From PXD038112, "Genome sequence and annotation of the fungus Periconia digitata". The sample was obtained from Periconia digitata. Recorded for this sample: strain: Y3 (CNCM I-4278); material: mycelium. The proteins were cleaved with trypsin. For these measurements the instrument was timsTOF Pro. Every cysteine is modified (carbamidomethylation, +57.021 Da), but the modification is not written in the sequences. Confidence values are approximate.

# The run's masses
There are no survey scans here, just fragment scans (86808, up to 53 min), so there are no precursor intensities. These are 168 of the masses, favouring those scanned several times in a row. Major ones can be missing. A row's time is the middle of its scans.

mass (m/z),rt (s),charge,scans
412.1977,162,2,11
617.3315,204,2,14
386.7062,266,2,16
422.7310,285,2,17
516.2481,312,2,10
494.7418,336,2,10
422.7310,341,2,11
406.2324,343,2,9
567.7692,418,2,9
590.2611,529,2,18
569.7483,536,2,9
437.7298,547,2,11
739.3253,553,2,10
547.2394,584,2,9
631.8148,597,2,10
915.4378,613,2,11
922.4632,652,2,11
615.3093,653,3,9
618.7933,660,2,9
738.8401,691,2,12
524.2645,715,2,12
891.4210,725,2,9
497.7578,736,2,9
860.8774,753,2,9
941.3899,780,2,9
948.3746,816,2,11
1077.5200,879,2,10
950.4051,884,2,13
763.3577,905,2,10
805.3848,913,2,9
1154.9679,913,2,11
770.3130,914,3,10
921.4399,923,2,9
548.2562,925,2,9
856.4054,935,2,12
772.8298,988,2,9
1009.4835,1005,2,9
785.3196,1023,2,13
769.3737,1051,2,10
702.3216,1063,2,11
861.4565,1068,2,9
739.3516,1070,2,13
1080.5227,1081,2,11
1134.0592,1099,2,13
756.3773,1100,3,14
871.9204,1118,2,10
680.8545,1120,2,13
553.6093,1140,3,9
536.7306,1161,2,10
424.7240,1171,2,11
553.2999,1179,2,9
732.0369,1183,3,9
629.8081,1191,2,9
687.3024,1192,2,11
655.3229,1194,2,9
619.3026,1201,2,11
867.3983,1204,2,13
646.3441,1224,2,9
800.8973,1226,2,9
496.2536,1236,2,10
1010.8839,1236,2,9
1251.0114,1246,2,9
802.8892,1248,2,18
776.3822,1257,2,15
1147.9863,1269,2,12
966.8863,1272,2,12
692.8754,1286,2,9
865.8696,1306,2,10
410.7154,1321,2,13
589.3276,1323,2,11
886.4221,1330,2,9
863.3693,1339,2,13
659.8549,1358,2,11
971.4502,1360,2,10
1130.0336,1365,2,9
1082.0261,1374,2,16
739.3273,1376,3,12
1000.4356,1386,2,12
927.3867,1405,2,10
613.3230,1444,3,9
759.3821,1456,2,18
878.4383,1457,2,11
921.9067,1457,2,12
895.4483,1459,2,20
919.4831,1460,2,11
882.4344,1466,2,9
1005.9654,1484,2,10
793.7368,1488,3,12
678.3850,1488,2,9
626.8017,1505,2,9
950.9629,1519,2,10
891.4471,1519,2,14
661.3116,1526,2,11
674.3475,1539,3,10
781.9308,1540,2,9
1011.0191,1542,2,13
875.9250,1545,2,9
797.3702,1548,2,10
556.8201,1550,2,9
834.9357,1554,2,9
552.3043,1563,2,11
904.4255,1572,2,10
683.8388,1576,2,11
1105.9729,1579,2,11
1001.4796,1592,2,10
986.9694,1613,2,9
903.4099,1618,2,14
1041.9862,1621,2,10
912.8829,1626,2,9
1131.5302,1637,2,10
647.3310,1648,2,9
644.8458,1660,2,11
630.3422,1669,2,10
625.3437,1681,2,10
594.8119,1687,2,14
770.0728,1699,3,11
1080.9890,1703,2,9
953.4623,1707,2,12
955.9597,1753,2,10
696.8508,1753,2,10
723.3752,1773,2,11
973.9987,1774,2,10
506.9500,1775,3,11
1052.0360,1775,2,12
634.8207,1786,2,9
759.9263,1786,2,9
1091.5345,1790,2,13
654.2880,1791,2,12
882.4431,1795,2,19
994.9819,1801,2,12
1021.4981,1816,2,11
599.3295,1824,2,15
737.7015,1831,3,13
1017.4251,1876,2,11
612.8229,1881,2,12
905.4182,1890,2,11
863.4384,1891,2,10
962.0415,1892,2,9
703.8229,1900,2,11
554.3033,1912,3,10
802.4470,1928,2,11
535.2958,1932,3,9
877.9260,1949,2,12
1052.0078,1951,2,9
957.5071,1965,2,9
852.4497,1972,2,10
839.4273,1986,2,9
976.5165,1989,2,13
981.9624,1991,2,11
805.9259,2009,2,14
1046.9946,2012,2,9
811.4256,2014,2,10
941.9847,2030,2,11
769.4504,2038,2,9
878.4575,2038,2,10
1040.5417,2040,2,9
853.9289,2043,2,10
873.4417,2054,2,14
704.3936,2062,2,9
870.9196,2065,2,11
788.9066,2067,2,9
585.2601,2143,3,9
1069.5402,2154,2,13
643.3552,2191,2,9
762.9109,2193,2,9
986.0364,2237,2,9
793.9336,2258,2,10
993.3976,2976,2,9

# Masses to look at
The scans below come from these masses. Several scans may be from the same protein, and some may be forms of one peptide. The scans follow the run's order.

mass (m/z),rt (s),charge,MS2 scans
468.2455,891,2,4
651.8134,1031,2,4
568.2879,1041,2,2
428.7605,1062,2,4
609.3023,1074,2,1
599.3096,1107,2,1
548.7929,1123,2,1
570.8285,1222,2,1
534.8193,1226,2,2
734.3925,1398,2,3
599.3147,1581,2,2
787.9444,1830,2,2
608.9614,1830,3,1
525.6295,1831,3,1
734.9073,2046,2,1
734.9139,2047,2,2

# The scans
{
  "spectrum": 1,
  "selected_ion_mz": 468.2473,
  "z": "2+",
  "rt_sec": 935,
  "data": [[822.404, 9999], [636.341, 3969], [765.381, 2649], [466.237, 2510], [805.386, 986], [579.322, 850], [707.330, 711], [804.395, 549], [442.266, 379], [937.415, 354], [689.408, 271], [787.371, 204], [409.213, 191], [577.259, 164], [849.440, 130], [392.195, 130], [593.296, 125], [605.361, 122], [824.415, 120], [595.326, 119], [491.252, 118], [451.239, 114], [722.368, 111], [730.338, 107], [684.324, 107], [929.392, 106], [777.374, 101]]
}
Candidate: IGEGIGYAR
Estimated confidence: confident, 99%
Next best: none
Protein: Dolichyl-diphosphooligosaccharide--protein glycosyltransferase subunit 1 (PDIGIT_LOCUS8393, A0A9W4XKU4)
Peaks accounted for: 822.404 y8 | 636.341 y6 | 765.381 y7 | 466.237 y4 | 579.322 y5 | 804.395 y8-H2O | 409.213 y3

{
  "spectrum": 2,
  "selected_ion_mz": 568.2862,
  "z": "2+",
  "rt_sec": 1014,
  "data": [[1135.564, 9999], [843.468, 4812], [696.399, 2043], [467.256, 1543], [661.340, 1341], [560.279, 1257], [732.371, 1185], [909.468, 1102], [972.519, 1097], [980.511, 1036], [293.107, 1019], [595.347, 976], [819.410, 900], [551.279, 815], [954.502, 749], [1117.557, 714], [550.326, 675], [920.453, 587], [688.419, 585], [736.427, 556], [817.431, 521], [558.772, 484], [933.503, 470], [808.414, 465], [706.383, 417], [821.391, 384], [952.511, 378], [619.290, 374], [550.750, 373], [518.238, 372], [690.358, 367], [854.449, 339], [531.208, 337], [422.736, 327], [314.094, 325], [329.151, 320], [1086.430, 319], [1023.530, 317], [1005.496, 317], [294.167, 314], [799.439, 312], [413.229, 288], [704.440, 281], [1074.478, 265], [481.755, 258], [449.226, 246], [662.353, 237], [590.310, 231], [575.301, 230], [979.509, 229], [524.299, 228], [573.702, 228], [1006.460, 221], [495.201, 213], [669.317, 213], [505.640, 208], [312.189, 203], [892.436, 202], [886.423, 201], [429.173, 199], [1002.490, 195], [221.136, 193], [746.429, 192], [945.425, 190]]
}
Candidate: YEFTKPLTH
Estimated confidence: confident, 99%
Next best: none
Protein: Dolichyl-diphosphooligosaccharide--protein glycosyltransferase subunit 1 (PDIGIT_LOCUS8393, A0A9W4XKU4)
Peaks accounted for: 1135.564 precursor | 843.468 y7 | 696.399 y6 | 467.256 y4 | 972.519 y8 | 980.511 b8 | 293.107 b2 | 595.347 y5 | 954.502 y8-H2O | 952.511 a8 | 413.229 y7-H2O++ | 481.755 b8-H2O++ | 669.317 b5 | 312.189 int. PLT

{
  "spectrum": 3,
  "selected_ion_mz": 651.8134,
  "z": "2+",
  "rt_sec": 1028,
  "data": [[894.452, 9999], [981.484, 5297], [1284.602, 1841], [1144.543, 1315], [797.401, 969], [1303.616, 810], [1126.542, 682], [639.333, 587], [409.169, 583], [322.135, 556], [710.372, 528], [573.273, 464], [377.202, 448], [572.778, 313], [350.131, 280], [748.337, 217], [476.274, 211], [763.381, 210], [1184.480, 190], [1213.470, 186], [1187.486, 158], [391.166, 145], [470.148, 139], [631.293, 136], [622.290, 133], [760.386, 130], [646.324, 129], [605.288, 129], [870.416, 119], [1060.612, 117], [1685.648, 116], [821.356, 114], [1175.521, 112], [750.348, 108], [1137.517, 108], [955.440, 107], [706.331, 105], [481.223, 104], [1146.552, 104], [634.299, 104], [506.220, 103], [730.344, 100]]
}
Candidate: SAYSPSAYVTEK
Estimated confidence: confident, 99%
Next best: none
Protein: Dolichyl-diphosphooligosaccharide--protein glycosyltransferase subunit 1 (PDIGIT_LOCUS8393, A0A9W4XKU4)
Peaks accounted for: 894.452 y8 | 981.484 y9 | 1144.543 y10 | 797.401 y7 | 1126.542 y10-H2O | 639.333 y5 | 409.169 b4 | 322.135 b3 | 710.372 y6 | 377.202 y3 | 572.778 y10++ | 476.274 y4 | 506.220 b5

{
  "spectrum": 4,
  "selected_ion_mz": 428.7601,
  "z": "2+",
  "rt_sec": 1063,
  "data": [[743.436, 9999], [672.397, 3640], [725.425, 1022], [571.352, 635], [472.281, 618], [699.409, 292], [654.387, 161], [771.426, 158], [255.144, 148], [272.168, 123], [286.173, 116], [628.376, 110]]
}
Candidate: IASLSPLR
Estimated confidence: fairly confident, 90%
Next best: none
Protein: Uncharacterized protein (PDIGIT_LOCUS14875, A0A9W4XUZ8)
Peaks accounted for: 743.436 y7 | 672.397 y6 | 725.425 y7-H2O | 472.281 b5 | 654.387 y6-H2O

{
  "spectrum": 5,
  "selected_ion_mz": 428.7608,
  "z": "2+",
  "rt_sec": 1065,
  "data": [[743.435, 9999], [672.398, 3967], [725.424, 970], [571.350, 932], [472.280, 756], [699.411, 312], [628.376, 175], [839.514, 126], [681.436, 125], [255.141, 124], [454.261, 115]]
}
The same precursor as scan 4 and at about the same time. Shared peaks include that scan's b5, y6 and y7.
Candidate: IASLSPLR
Estimated confidence: fairly confident, 90%
Next best: none
Protein: Uncharacterized protein (PDIGIT_LOCUS14875, A0A9W4XUZ8)
Peaks accounted for: 743.435 y7 | 672.398 y6 | 725.424 y7-H2O | 472.280 b5 | 454.261 b5-H2O

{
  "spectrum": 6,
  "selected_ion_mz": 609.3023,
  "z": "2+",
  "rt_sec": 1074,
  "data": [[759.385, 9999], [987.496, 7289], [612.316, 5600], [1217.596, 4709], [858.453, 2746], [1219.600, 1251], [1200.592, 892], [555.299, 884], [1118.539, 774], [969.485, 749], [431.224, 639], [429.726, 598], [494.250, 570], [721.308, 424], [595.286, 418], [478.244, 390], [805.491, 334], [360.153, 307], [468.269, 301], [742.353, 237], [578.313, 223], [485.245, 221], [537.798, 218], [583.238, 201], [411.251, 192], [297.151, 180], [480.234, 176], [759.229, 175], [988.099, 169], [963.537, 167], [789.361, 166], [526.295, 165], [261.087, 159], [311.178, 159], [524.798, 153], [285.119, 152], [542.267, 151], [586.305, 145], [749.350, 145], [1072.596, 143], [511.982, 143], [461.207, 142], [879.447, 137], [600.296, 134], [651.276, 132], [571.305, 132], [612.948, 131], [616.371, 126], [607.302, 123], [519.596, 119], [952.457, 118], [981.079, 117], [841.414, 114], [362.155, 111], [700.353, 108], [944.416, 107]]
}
Candidate: VMEVFGSGVHR
Estimated confidence: confident, 99%
Next best: none
Protein: Protein SDS23 (PDIGIT_LOCUS12224, A0A9W4UNS4)
Peaks accounted for: 759.385 y7 | 987.496 y9 | 612.316 y6 | 1217.596 precursor | 858.453 y8 | 555.299 y5 | 1118.539 y10 | 969.485 y9-H2O | 429.726 y8++ | 494.250 y9++ | 595.286 y6-NH3 | 360.153 b3 | 468.269 y4 | 742.353 y7-NH3 | 485.245 y9-H2O++ | 411.251 y3 | 789.361 b8-H2O | 261.087 int. ME | 600.296 precursor-H2O++ | 841.414 y8-NH3

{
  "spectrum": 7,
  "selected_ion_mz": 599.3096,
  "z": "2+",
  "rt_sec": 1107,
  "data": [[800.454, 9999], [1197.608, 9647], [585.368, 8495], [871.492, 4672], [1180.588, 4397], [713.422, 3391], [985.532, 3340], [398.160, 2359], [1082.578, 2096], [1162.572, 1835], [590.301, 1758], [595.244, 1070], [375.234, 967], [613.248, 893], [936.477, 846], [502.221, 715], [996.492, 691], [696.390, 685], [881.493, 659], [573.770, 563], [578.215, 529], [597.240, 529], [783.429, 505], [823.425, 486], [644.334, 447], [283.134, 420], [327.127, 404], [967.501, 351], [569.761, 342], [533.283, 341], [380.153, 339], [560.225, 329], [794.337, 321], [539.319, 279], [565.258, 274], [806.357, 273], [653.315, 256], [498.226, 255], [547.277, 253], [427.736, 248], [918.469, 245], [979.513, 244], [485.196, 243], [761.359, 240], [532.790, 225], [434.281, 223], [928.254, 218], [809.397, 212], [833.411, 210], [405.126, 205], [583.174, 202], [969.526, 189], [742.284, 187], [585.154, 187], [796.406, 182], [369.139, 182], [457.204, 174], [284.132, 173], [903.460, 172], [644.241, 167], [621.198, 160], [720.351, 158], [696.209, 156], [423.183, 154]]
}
Candidate: DPNASQPLLSR
Estimated confidence: confident, 99%
Next best: none
Protein: Dolichyl-diphosphooligosaccharide--protein glycosyltransferase subunit 1 (PDIGIT_LOCUS8393, A0A9W4XKU4)
Peaks accounted for: 800.454 y7 | 1197.608 precursor | 585.368 y5 | 871.492 y8 | 713.422 y6 | 985.532 y9 | 398.160 b4 | 1082.578 y10 | 590.301 precursor-H2O++ | 595.244 b6-H2O | 375.234 y3 | 613.248 b6 | 936.477 b9 | 696.390 y6-NH3 | 783.429 y7-NH3 | 327.127 b3 | 533.283 y10-NH3++ | 380.153 b4-H2O | 806.357 b8-NH3 | 498.226 int. PNASQ | 427.736 y8-NH3++ | 918.469 b9-H2O | 485.196 b5 | 532.790 y10-H2O++

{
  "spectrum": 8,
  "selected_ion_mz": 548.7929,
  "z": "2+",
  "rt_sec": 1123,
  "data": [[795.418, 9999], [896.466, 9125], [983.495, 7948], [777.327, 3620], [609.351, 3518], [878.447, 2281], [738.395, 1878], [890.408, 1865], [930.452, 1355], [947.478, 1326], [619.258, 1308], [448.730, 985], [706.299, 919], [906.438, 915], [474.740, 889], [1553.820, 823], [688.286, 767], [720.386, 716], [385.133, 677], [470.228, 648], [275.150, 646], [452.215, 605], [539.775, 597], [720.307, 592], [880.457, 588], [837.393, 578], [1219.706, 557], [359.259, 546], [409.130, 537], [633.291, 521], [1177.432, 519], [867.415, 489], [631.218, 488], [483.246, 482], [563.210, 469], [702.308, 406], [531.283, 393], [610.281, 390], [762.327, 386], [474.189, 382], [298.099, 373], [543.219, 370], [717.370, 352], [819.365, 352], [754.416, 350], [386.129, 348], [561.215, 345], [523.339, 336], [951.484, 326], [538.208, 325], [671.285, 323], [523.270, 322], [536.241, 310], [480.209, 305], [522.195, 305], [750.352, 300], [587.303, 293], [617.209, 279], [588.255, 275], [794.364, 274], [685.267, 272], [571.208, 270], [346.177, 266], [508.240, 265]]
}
Candidate: LSTGESYVLK
Estimated confidence: confident, 99%
Next best: none
Protein: Dolichyl-diphosphooligosaccharide--protein glycosyltransferase subunit 1 (PDIGIT_LOCUS8393, A0A9W4XKU4)
Peaks accounted for: 795.418 y7 | 896.466 y8 | 983.495 y9 | 609.351 y5 | 878.447 y8-H2O | 738.395 y6 | 448.730 y8++ | 720.386 y6-H2O | 470.228 b5-H2O | 720.307 b7-H2O | 837.393 b8 | 359.259 y3 | 483.246 y9-H2O++

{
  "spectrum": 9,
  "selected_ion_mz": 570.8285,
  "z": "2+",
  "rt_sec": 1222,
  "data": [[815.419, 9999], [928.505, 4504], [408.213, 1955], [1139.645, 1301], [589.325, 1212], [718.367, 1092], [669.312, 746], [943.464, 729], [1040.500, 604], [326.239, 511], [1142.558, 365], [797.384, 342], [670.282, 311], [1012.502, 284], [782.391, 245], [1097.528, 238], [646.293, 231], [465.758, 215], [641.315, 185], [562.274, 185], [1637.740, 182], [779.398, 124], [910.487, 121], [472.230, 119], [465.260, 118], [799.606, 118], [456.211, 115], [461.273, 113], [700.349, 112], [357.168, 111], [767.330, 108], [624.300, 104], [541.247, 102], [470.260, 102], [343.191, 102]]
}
Candidate: VILPEGATNVK
Estimated confidence: confident, 99%
Next best: none
Protein: Dolichyl-diphosphooligosaccharide--protein glycosyltransferase subunit 1 (PDIGIT_LOCUS8393, A0A9W4XKU4)
Peaks accounted for: 815.419 y8 | 928.505 y9 | 408.213 y8++ | 589.325 y6 | 718.367 y7 | 326.239 b3 | 910.487 y9-H2O | 461.273 y4 | 343.191 y3-NH3

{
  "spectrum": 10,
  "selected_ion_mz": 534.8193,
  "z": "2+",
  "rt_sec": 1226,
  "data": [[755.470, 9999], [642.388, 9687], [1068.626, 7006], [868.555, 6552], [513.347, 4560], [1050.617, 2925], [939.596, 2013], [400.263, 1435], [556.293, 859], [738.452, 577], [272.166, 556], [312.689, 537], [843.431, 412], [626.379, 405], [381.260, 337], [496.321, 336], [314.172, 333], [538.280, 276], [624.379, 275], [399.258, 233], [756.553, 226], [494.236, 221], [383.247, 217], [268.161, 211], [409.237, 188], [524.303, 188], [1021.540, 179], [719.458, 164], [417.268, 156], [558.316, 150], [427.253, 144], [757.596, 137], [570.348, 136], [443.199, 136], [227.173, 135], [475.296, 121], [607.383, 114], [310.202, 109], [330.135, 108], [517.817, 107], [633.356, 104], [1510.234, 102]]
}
Candidate: EALLELKPR
Estimated confidence: confident, 99%
Next best: none
Protein: Dolichyl-diphosphooligosaccharide--protein glycosyltransferase subunit 1 (PDIGIT_LOCUS8393, A0A9W4XKU4)
Peaks accounted for: 755.470 y6 | 642.388 y5 | 1068.626 precursor | 868.555 y7 | 513.347 y4 | 939.596 y8 | 400.263 y3 | 556.293 b5 | 738.452 y6-NH3 | 272.166 y2 | 312.689 y5-H2O++ | 496.321 y4-NH3 | 314.172 b3 | 538.280 b5-H2O | 624.379 y5-H2O | 399.258 a4 | 409.237 b4-H2O | 427.253 b4 | 227.173 int. LL

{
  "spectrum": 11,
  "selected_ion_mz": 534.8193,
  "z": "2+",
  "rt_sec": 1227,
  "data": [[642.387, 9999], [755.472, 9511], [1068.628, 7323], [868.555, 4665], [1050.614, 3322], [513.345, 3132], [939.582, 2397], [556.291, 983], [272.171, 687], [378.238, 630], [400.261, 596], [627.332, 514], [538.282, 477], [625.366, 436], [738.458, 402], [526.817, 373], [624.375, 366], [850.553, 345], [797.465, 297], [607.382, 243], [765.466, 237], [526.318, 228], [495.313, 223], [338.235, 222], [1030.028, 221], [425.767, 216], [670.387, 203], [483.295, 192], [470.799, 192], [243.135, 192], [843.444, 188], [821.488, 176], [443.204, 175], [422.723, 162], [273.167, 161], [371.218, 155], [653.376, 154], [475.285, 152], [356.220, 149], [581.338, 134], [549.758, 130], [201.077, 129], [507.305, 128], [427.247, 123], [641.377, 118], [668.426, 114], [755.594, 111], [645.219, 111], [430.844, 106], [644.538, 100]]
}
Same precursor as scan 10 and at about the same time. Recurring here: that scan's b5, y2, y3, y4, y5, y6, y7 and y8.
Candidate: EALLELKPR
Estimated confidence: confident, 99%
Next best: none
Protein: Dolichyl-diphosphooligosaccharide--protein glycosyltransferase subunit 1 (PDIGIT_LOCUS8393, A0A9W4XKU4)
Peaks accounted for: 642.387 y5 | 755.472 y6 | 1068.628 precursor | 868.555 y7 | 513.345 y4 | 939.582 y8 | 556.291 b5 | 272.171 y2 | 378.238 y6++ | 400.261 y3 | 538.282 b5-H2O | 625.366 y5-NH3 | 738.458 y6-NH3 | 624.375 y5-H2O | 850.553 y7-H2O | 797.465 b7 | 425.767 y7-H2O++ | 427.247 b4

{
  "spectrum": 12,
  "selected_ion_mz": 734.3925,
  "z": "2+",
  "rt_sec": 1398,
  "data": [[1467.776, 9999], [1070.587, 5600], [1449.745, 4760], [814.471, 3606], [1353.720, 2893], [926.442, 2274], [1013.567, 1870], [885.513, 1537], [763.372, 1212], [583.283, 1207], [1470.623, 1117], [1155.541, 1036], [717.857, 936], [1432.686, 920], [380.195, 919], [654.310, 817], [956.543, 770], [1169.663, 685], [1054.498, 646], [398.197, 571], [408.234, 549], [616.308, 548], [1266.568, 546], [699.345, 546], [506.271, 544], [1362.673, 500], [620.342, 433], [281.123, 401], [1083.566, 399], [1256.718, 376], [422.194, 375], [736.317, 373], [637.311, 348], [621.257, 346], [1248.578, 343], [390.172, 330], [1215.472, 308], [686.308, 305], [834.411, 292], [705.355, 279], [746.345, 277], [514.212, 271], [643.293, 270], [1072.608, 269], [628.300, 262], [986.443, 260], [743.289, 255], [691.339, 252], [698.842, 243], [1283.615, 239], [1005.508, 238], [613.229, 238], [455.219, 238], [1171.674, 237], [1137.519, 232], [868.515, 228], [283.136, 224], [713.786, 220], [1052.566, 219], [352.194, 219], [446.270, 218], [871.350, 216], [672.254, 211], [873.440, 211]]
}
Candidate: NPSVGGAAPTGLGITR
Estimated confidence: confident, 99%
Next best: none
Protein: Protein SDS23 (PDIGIT_LOCUS12224, A0A9W4UNS4)
Peaks accounted for: 1467.776 precursor | 1070.587 y12 | 814.471 y8 | 1353.720 y15 | 1013.567 y11 | 885.513 y9 | 583.283 b7 | 380.195 b4-H2O | 654.310 b8 | 956.543 y10 | 1169.663 y13 | 398.197 b4 | 620.342 y14-NH3++ | 281.123 b3-H2O | 1256.718 y14 | 834.411 b10-H2O | 1005.508 b12-NH3 | 455.219 b5 | 1052.566 y12-H2O | 446.270 y4

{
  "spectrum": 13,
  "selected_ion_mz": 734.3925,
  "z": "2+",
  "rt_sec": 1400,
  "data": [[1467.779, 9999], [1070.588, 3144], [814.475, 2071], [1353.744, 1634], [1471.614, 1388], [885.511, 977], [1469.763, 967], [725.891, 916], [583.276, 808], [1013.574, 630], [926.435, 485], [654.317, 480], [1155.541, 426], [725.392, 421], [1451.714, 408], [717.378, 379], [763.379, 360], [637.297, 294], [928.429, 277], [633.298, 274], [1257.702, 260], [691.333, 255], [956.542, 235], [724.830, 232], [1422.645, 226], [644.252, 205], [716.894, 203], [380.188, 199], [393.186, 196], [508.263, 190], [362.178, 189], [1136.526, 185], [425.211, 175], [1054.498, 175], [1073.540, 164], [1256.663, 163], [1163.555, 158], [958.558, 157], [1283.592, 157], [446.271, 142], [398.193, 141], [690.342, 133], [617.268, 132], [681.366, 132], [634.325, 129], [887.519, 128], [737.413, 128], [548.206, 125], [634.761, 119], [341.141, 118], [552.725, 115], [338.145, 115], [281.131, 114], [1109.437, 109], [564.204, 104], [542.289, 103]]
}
Same precursor as scan 12 and at about the same time. Shared peaks include that scan's b8, y4, y8, y9, y10, y11, y12 and y15.
Candidate: NPSVGGAAPTGLGITR
Estimated confidence: fairly confident, 90%
Next best: none
Protein: Protein SDS23 (PDIGIT_LOCUS12224, A0A9W4UNS4)
Peaks accounted for: 1467.779 precursor | 1070.588 y12 | 814.475 y8 | 1353.744 y15 | 885.511 y9 | 725.891 precursor-NH3++ | 583.276 b7 | 1013.574 y11 | 654.317 b8 | 725.392 precursor-H2O++ | 637.297 b8-NH3 | 956.542 y10 | 380.188 b4-H2O | 446.271 y4

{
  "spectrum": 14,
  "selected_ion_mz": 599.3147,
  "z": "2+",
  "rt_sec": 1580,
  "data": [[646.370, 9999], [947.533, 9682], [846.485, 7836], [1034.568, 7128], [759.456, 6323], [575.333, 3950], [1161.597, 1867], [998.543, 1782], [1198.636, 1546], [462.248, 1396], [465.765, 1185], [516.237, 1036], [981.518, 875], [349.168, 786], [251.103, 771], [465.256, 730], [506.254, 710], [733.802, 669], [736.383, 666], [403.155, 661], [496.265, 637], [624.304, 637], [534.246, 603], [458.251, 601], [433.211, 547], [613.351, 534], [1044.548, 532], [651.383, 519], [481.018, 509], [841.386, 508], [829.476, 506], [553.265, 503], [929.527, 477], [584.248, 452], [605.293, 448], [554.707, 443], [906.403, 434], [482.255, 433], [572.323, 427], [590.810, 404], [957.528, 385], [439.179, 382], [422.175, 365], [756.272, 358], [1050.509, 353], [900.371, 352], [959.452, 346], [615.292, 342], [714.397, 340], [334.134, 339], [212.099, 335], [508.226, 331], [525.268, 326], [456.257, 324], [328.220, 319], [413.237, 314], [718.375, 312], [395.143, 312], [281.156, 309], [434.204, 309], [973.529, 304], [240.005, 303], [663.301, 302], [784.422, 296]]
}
Candidate: YSTSIALIDSK
Estimated confidence: confident, 99%
Next best: none
Protein: Dolichyl-diphosphooligosaccharide--protein glycosyltransferase subunit 1 (PDIGIT_LOCUS8393, A0A9W4XKU4)
Peaks accounted for: 646.370 y6 | 947.533 y9 | 846.485 y8 | 1034.568 y10 | 759.456 y7 | 575.333 y5 | 462.248 y4 | 465.765 y9-NH3++ | 349.168 y3 | 251.103 b2 | 736.383 b7 | 534.246 b5-H2O | 929.527 y9-H2O | 605.293 b6-H2O | 590.810 precursor-NH3++ | 439.179 b4 | 334.134 b3-H2O | 413.237 int. ALID | 718.375 b7-H2O

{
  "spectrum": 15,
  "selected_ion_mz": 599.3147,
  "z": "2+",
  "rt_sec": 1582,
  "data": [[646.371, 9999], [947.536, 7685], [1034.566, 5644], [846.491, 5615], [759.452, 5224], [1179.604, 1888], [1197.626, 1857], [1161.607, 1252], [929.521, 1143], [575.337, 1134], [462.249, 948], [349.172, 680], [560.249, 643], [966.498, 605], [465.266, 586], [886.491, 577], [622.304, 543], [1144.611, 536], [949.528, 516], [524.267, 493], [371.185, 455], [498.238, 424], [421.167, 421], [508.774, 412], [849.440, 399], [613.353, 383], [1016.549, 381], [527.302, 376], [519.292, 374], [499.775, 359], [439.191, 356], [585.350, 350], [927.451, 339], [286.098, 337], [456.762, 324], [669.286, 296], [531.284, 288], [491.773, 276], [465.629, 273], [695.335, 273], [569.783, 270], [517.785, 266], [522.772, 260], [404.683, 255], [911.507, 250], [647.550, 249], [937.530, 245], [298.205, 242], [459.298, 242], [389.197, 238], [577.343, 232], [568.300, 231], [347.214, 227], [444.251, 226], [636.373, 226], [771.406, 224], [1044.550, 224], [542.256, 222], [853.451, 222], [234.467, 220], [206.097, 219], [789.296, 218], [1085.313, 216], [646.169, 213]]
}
The same precursor as scan 14 and at about the same time. Recurring here: that scan's y3, y4, y5, y6, y7, y8, y9 and y10.
Candidate: YSTSIALIDSK
Estimated confidence: confident, 99%
Next best: none
Protein: Dolichyl-diphosphooligosaccharide--protein glycosyltransferase subunit 1 (PDIGIT_LOCUS8393, A0A9W4XKU4)
Peaks accounted for: 646.371 y6 | 947.536 y9 | 1034.566 y10 | 846.491 y8 | 759.452 y7 | 1197.626 precursor | 929.521 y9-H2O | 575.337 y5 | 462.249 y4 | 349.172 y3 | 465.266 y9-H2O++ | 421.167 b4-H2O | 508.774 y10-H2O++ | 1016.549 y10-H2O | 439.191 b4 | 517.785 y10++ | 444.251 y4-H2O

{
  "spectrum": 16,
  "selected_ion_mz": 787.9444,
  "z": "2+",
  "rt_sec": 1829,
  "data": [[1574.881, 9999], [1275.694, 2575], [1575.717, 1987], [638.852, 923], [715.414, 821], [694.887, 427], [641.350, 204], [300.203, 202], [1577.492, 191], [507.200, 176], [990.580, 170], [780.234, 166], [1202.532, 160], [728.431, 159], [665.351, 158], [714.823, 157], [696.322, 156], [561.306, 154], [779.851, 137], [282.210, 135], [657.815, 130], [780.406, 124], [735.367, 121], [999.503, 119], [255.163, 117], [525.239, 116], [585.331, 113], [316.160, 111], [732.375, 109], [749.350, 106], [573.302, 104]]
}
Candidate: SVLPSTFKPPQVFK
Estimated confidence: fairly confident, 90%
Next best: none
Protein: Dolichyl-diphosphooligosaccharide--protein glycosyltransferase subunit 1 (PDIGIT_LOCUS8393, A0A9W4XKU4)
Peaks accounted for: 1275.694 y11 | 715.414 y6 | 694.887 y12++ | 990.580 y8 | 561.306 int. PSTFK | 585.331 b6

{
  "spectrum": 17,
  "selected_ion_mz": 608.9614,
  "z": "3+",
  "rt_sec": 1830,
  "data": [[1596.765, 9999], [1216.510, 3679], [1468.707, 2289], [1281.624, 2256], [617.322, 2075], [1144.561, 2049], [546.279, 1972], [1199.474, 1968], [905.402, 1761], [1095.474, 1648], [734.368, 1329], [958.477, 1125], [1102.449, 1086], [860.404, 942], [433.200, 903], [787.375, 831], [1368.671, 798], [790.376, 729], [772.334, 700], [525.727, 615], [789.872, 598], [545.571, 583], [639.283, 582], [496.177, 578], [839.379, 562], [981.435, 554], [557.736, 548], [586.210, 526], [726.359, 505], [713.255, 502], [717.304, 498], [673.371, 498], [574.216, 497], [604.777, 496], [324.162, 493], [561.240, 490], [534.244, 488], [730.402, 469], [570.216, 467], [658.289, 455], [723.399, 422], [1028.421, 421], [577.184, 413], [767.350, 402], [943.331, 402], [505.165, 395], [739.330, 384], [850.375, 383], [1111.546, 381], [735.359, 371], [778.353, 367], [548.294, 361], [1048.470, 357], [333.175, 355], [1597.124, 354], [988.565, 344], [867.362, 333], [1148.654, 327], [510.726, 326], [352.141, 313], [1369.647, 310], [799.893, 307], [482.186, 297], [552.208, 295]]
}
Candidate: DIEVSHWGGNLALEER
Estimated confidence: confident, 99%
Next best: none
Protein: Dolichyl-diphosphooligosaccharide--protein glycosyltransferase subunit 1 (PDIGIT_LOCUS8393, A0A9W4XKU4)
Peaks accounted for: 1596.765 y14 | 1281.624 y11 | 617.322 y5 | 1144.561 y10 | 546.279 y4 | 1095.474 b10 | 734.368 y13++ | 958.477 y9 | 433.200 y3 | 1368.671 y12 | 790.376 y14-NH3++ | 789.872 y14-H2O++ | 981.435 b9 | 604.777 b11++ | 324.162 int. VSH | 730.402 y6

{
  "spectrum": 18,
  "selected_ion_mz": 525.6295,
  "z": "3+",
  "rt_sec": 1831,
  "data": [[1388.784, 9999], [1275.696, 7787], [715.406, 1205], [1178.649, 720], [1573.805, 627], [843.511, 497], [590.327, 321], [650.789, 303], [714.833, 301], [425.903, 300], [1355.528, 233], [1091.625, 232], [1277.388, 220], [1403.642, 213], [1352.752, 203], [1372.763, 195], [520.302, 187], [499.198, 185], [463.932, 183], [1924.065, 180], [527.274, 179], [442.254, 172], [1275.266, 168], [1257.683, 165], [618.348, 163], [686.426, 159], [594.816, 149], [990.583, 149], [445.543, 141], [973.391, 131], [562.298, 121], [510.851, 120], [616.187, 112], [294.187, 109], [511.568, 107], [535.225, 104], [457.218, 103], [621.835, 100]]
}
The same neutral mass as scan 16, in a different charge state and at about the same time. Recurring here: scan 16's y6, y8 and y11.
Candidate: SVLPSTFKPPQVFK
Estimated confidence: confident, 99%
Next best: none
Protein: Dolichyl-diphosphooligosaccharide--protein glycosyltransferase subunit 1 (PDIGIT_LOCUS8393, A0A9W4XKU4)
Peaks accounted for: 1388.784 y12 | 1275.696 y11 | 715.406 y6 | 1178.649 y10 | 843.511 y7 | 1091.625 y9 | 1257.683 y11-H2O | 990.583 y8 | 294.187 y2

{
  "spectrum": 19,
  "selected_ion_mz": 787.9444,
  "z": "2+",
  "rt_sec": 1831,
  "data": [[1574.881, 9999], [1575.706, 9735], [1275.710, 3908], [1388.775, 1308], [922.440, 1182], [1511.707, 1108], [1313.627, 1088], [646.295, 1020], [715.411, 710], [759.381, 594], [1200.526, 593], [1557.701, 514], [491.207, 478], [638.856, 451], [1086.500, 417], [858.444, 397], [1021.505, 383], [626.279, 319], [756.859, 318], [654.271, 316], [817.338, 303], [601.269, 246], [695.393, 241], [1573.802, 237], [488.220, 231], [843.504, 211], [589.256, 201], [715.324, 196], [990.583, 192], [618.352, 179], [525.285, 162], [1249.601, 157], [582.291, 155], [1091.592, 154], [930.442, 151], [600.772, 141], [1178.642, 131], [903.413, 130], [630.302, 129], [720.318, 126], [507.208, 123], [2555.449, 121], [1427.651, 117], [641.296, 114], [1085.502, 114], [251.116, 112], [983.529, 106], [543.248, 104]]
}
Same precursor as scan 16 and at about the same time. Shared peaks include that scan's y6, y8 and y11.
Candidate: SVLPSTFKPPQVFK
Estimated confidence: confident, 99%
Next best: none
Protein: Dolichyl-diphosphooligosaccharide--protein glycosyltransferase subunit 1 (PDIGIT_LOCUS8393, A0A9W4XKU4)
Peaks accounted for: 1574.881 precursor | 1275.710 y11 | 1388.775 y12 | 715.411 y6 | 843.504 y7 | 990.583 y8 | 618.352 y5 | 1178.642 y10

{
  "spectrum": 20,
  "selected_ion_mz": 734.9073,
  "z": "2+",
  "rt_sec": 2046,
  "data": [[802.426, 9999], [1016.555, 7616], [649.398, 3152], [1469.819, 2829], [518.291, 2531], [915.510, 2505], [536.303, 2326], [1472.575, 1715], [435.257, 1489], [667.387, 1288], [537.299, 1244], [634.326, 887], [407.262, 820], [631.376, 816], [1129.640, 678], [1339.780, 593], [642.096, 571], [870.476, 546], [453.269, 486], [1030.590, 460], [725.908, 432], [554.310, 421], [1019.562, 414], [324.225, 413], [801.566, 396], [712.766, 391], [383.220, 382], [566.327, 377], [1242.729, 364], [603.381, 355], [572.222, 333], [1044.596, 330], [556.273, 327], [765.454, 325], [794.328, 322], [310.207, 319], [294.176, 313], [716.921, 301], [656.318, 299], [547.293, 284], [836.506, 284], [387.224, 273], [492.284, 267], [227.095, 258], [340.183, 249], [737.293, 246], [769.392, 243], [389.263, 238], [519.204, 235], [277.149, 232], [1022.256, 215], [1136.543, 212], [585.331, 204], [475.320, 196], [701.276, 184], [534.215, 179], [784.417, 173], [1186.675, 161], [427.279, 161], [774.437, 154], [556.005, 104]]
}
Candidate: EPLITLPASADLTK
Estimated confidence: fairly confident, 90%
Next best: none
Protein: Protein SDS23 (PDIGIT_LOCUS12224, A0A9W4UNS4)
Peaks accounted for: 802.426 y8 | 1016.555 y10 | 915.510 y9 | 536.303 b5-H2O | 435.257 b4-H2O | 1129.640 y11 | 1339.780 y13 | 453.269 b4 | 725.908 precursor-H2O++ | 554.310 b5 | 324.225 int. PLI | 1242.729 y12 | 340.183 b3 | 784.417 y8-H2O

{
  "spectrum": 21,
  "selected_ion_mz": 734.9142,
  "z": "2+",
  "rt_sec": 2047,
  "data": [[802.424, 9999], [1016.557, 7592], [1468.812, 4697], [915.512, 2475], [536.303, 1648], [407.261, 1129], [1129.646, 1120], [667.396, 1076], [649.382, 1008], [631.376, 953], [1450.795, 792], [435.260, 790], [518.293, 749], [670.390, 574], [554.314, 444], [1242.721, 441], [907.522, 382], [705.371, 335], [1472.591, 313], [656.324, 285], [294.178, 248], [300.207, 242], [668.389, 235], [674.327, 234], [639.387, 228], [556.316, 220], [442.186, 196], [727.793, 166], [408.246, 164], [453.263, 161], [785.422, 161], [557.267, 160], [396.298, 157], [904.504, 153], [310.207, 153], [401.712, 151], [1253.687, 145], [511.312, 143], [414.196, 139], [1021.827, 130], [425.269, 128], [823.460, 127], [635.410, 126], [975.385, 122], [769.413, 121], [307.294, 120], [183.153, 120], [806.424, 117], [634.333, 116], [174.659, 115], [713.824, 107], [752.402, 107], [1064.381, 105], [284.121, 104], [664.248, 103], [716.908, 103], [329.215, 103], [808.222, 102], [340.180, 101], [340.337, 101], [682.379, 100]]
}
The same precursor as scan 20 and at about the same time. Shared peaks include scan 20's b3, b4, b5, y8, y9, y10, y11 and y12.
Candidate: EPLITLPASADLTK
Estimated confidence: confident, 99%
Next best: none
Protein: Protein SDS23 (PDIGIT_LOCUS12224, A0A9W4UNS4)
Peaks accounted for: 802.424 y8 | 1016.557 y10 | 1468.812 precursor | 915.512 y9 | 536.303 b5-H2O | 1129.646 y11 | 667.396 b6 | 649.382 b6-H2O | 435.260 b4-H2O | 670.390 y13++ | 554.314 b5 | 1242.721 y12 | 705.371 y7 | 556.316 y11-H2O++ | 453.263 b4 | 904.504 b9-H2O | 401.712 y8++ | 425.269 a4 | 635.410 int. PLITLP | 634.333 y6 | 340.180 b3

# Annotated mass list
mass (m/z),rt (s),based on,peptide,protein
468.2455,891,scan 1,IGEGIGYAR,Dolichyl-diphosphooligosaccharide--protein glycosyltransferase subunit 1 (A0A9W4XKU4)
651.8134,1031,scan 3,SAYSPSAYVTEK,Dolichyl-diphosphooligosaccharide--protein glycosyltransferase subunit 1 (A0A9W4XKU4)
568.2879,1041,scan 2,YEFTKPLTH,Dolichyl-diphosphooligosaccharide--protein glycosyltransferase subunit 1 (A0A9W4XKU4)
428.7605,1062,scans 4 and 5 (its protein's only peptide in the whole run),IASLSPLR,Uncharacterized protein (A0A9W4XUZ8) (rests on one peptide)
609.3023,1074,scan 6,VMEVFGSGVHR,Protein SDS23 (A0A9W4UNS4)
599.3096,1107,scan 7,DPNASQPLLSR,Dolichyl-diphosphooligosaccharide--protein glycosyltransferase subunit 1 (A0A9W4XKU4)
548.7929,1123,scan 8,LSTGESYVLK,Dolichyl-diphosphooligosaccharide--protein glycosyltransferase subunit 1 (A0A9W4XKU4)
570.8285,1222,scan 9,VILPEGATNVK,Dolichyl-diphosphooligosaccharide--protein glycosyltransferase subunit 1 (A0A9W4XKU4)
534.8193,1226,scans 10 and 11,EALLELKPR,Dolichyl-diphosphooligosaccharide--protein glycosyltransferase subunit 1 (A0A9W4XKU4)
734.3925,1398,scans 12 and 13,NPSVGGAAPTGLGITR,Protein SDS23 (A0A9W4UNS4)
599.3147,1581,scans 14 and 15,YSTSIALIDSK,Dolichyl-diphosphooligosaccharide--protein glycosyltransferase subunit 1 (A0A9W4XKU4)
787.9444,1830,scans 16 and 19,SVLPSTFKPPQVFK,Dolichyl-diphosphooligosaccharide--protein glycosyltransferase subunit 1 (A0A9W4XKU4)
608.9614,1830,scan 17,DIEVSHWGGNLALEER,Dolichyl-diphosphooligosaccharide--protein glycosyltransferase subunit 1 (A0A9W4XKU4)
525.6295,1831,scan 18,SVLPSTFKPPQVFK,Dolichyl-diphosphooligosaccharide--protein glycosyltransferase subunit 1 (A0A9W4XKU4)
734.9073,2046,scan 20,EPLITLPASADLTK,Protein SDS23 (A0A9W4UNS4)
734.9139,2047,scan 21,EPLITLPASADLTK,Protein SDS23 (A0A9W4UNS4)

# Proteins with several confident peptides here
- Scans 1, 2, 3, 7, 8, 9, 10, 11, 14, 15, 16, 17, 18 and 19: 10 peptides of Dolichyl-diphosphooligosaccharide--protein glycosyltransferase subunit 1 (PDIGIT_LOCUS8393, A0A9W4XKU4). These scans cover residues 21-45, 169-180, 237-245, 252-267, 333-341, 367-376, 385-393 and 398-419 of its 496 residues.
- Scans 6, 12, 13, 20 and 21: 3 peptides of Protein SDS23 (PDIGIT_LOCUS12224, A0A9W4UNS4). These scans cover residues 203-227 and 554-569 of its 574 residues.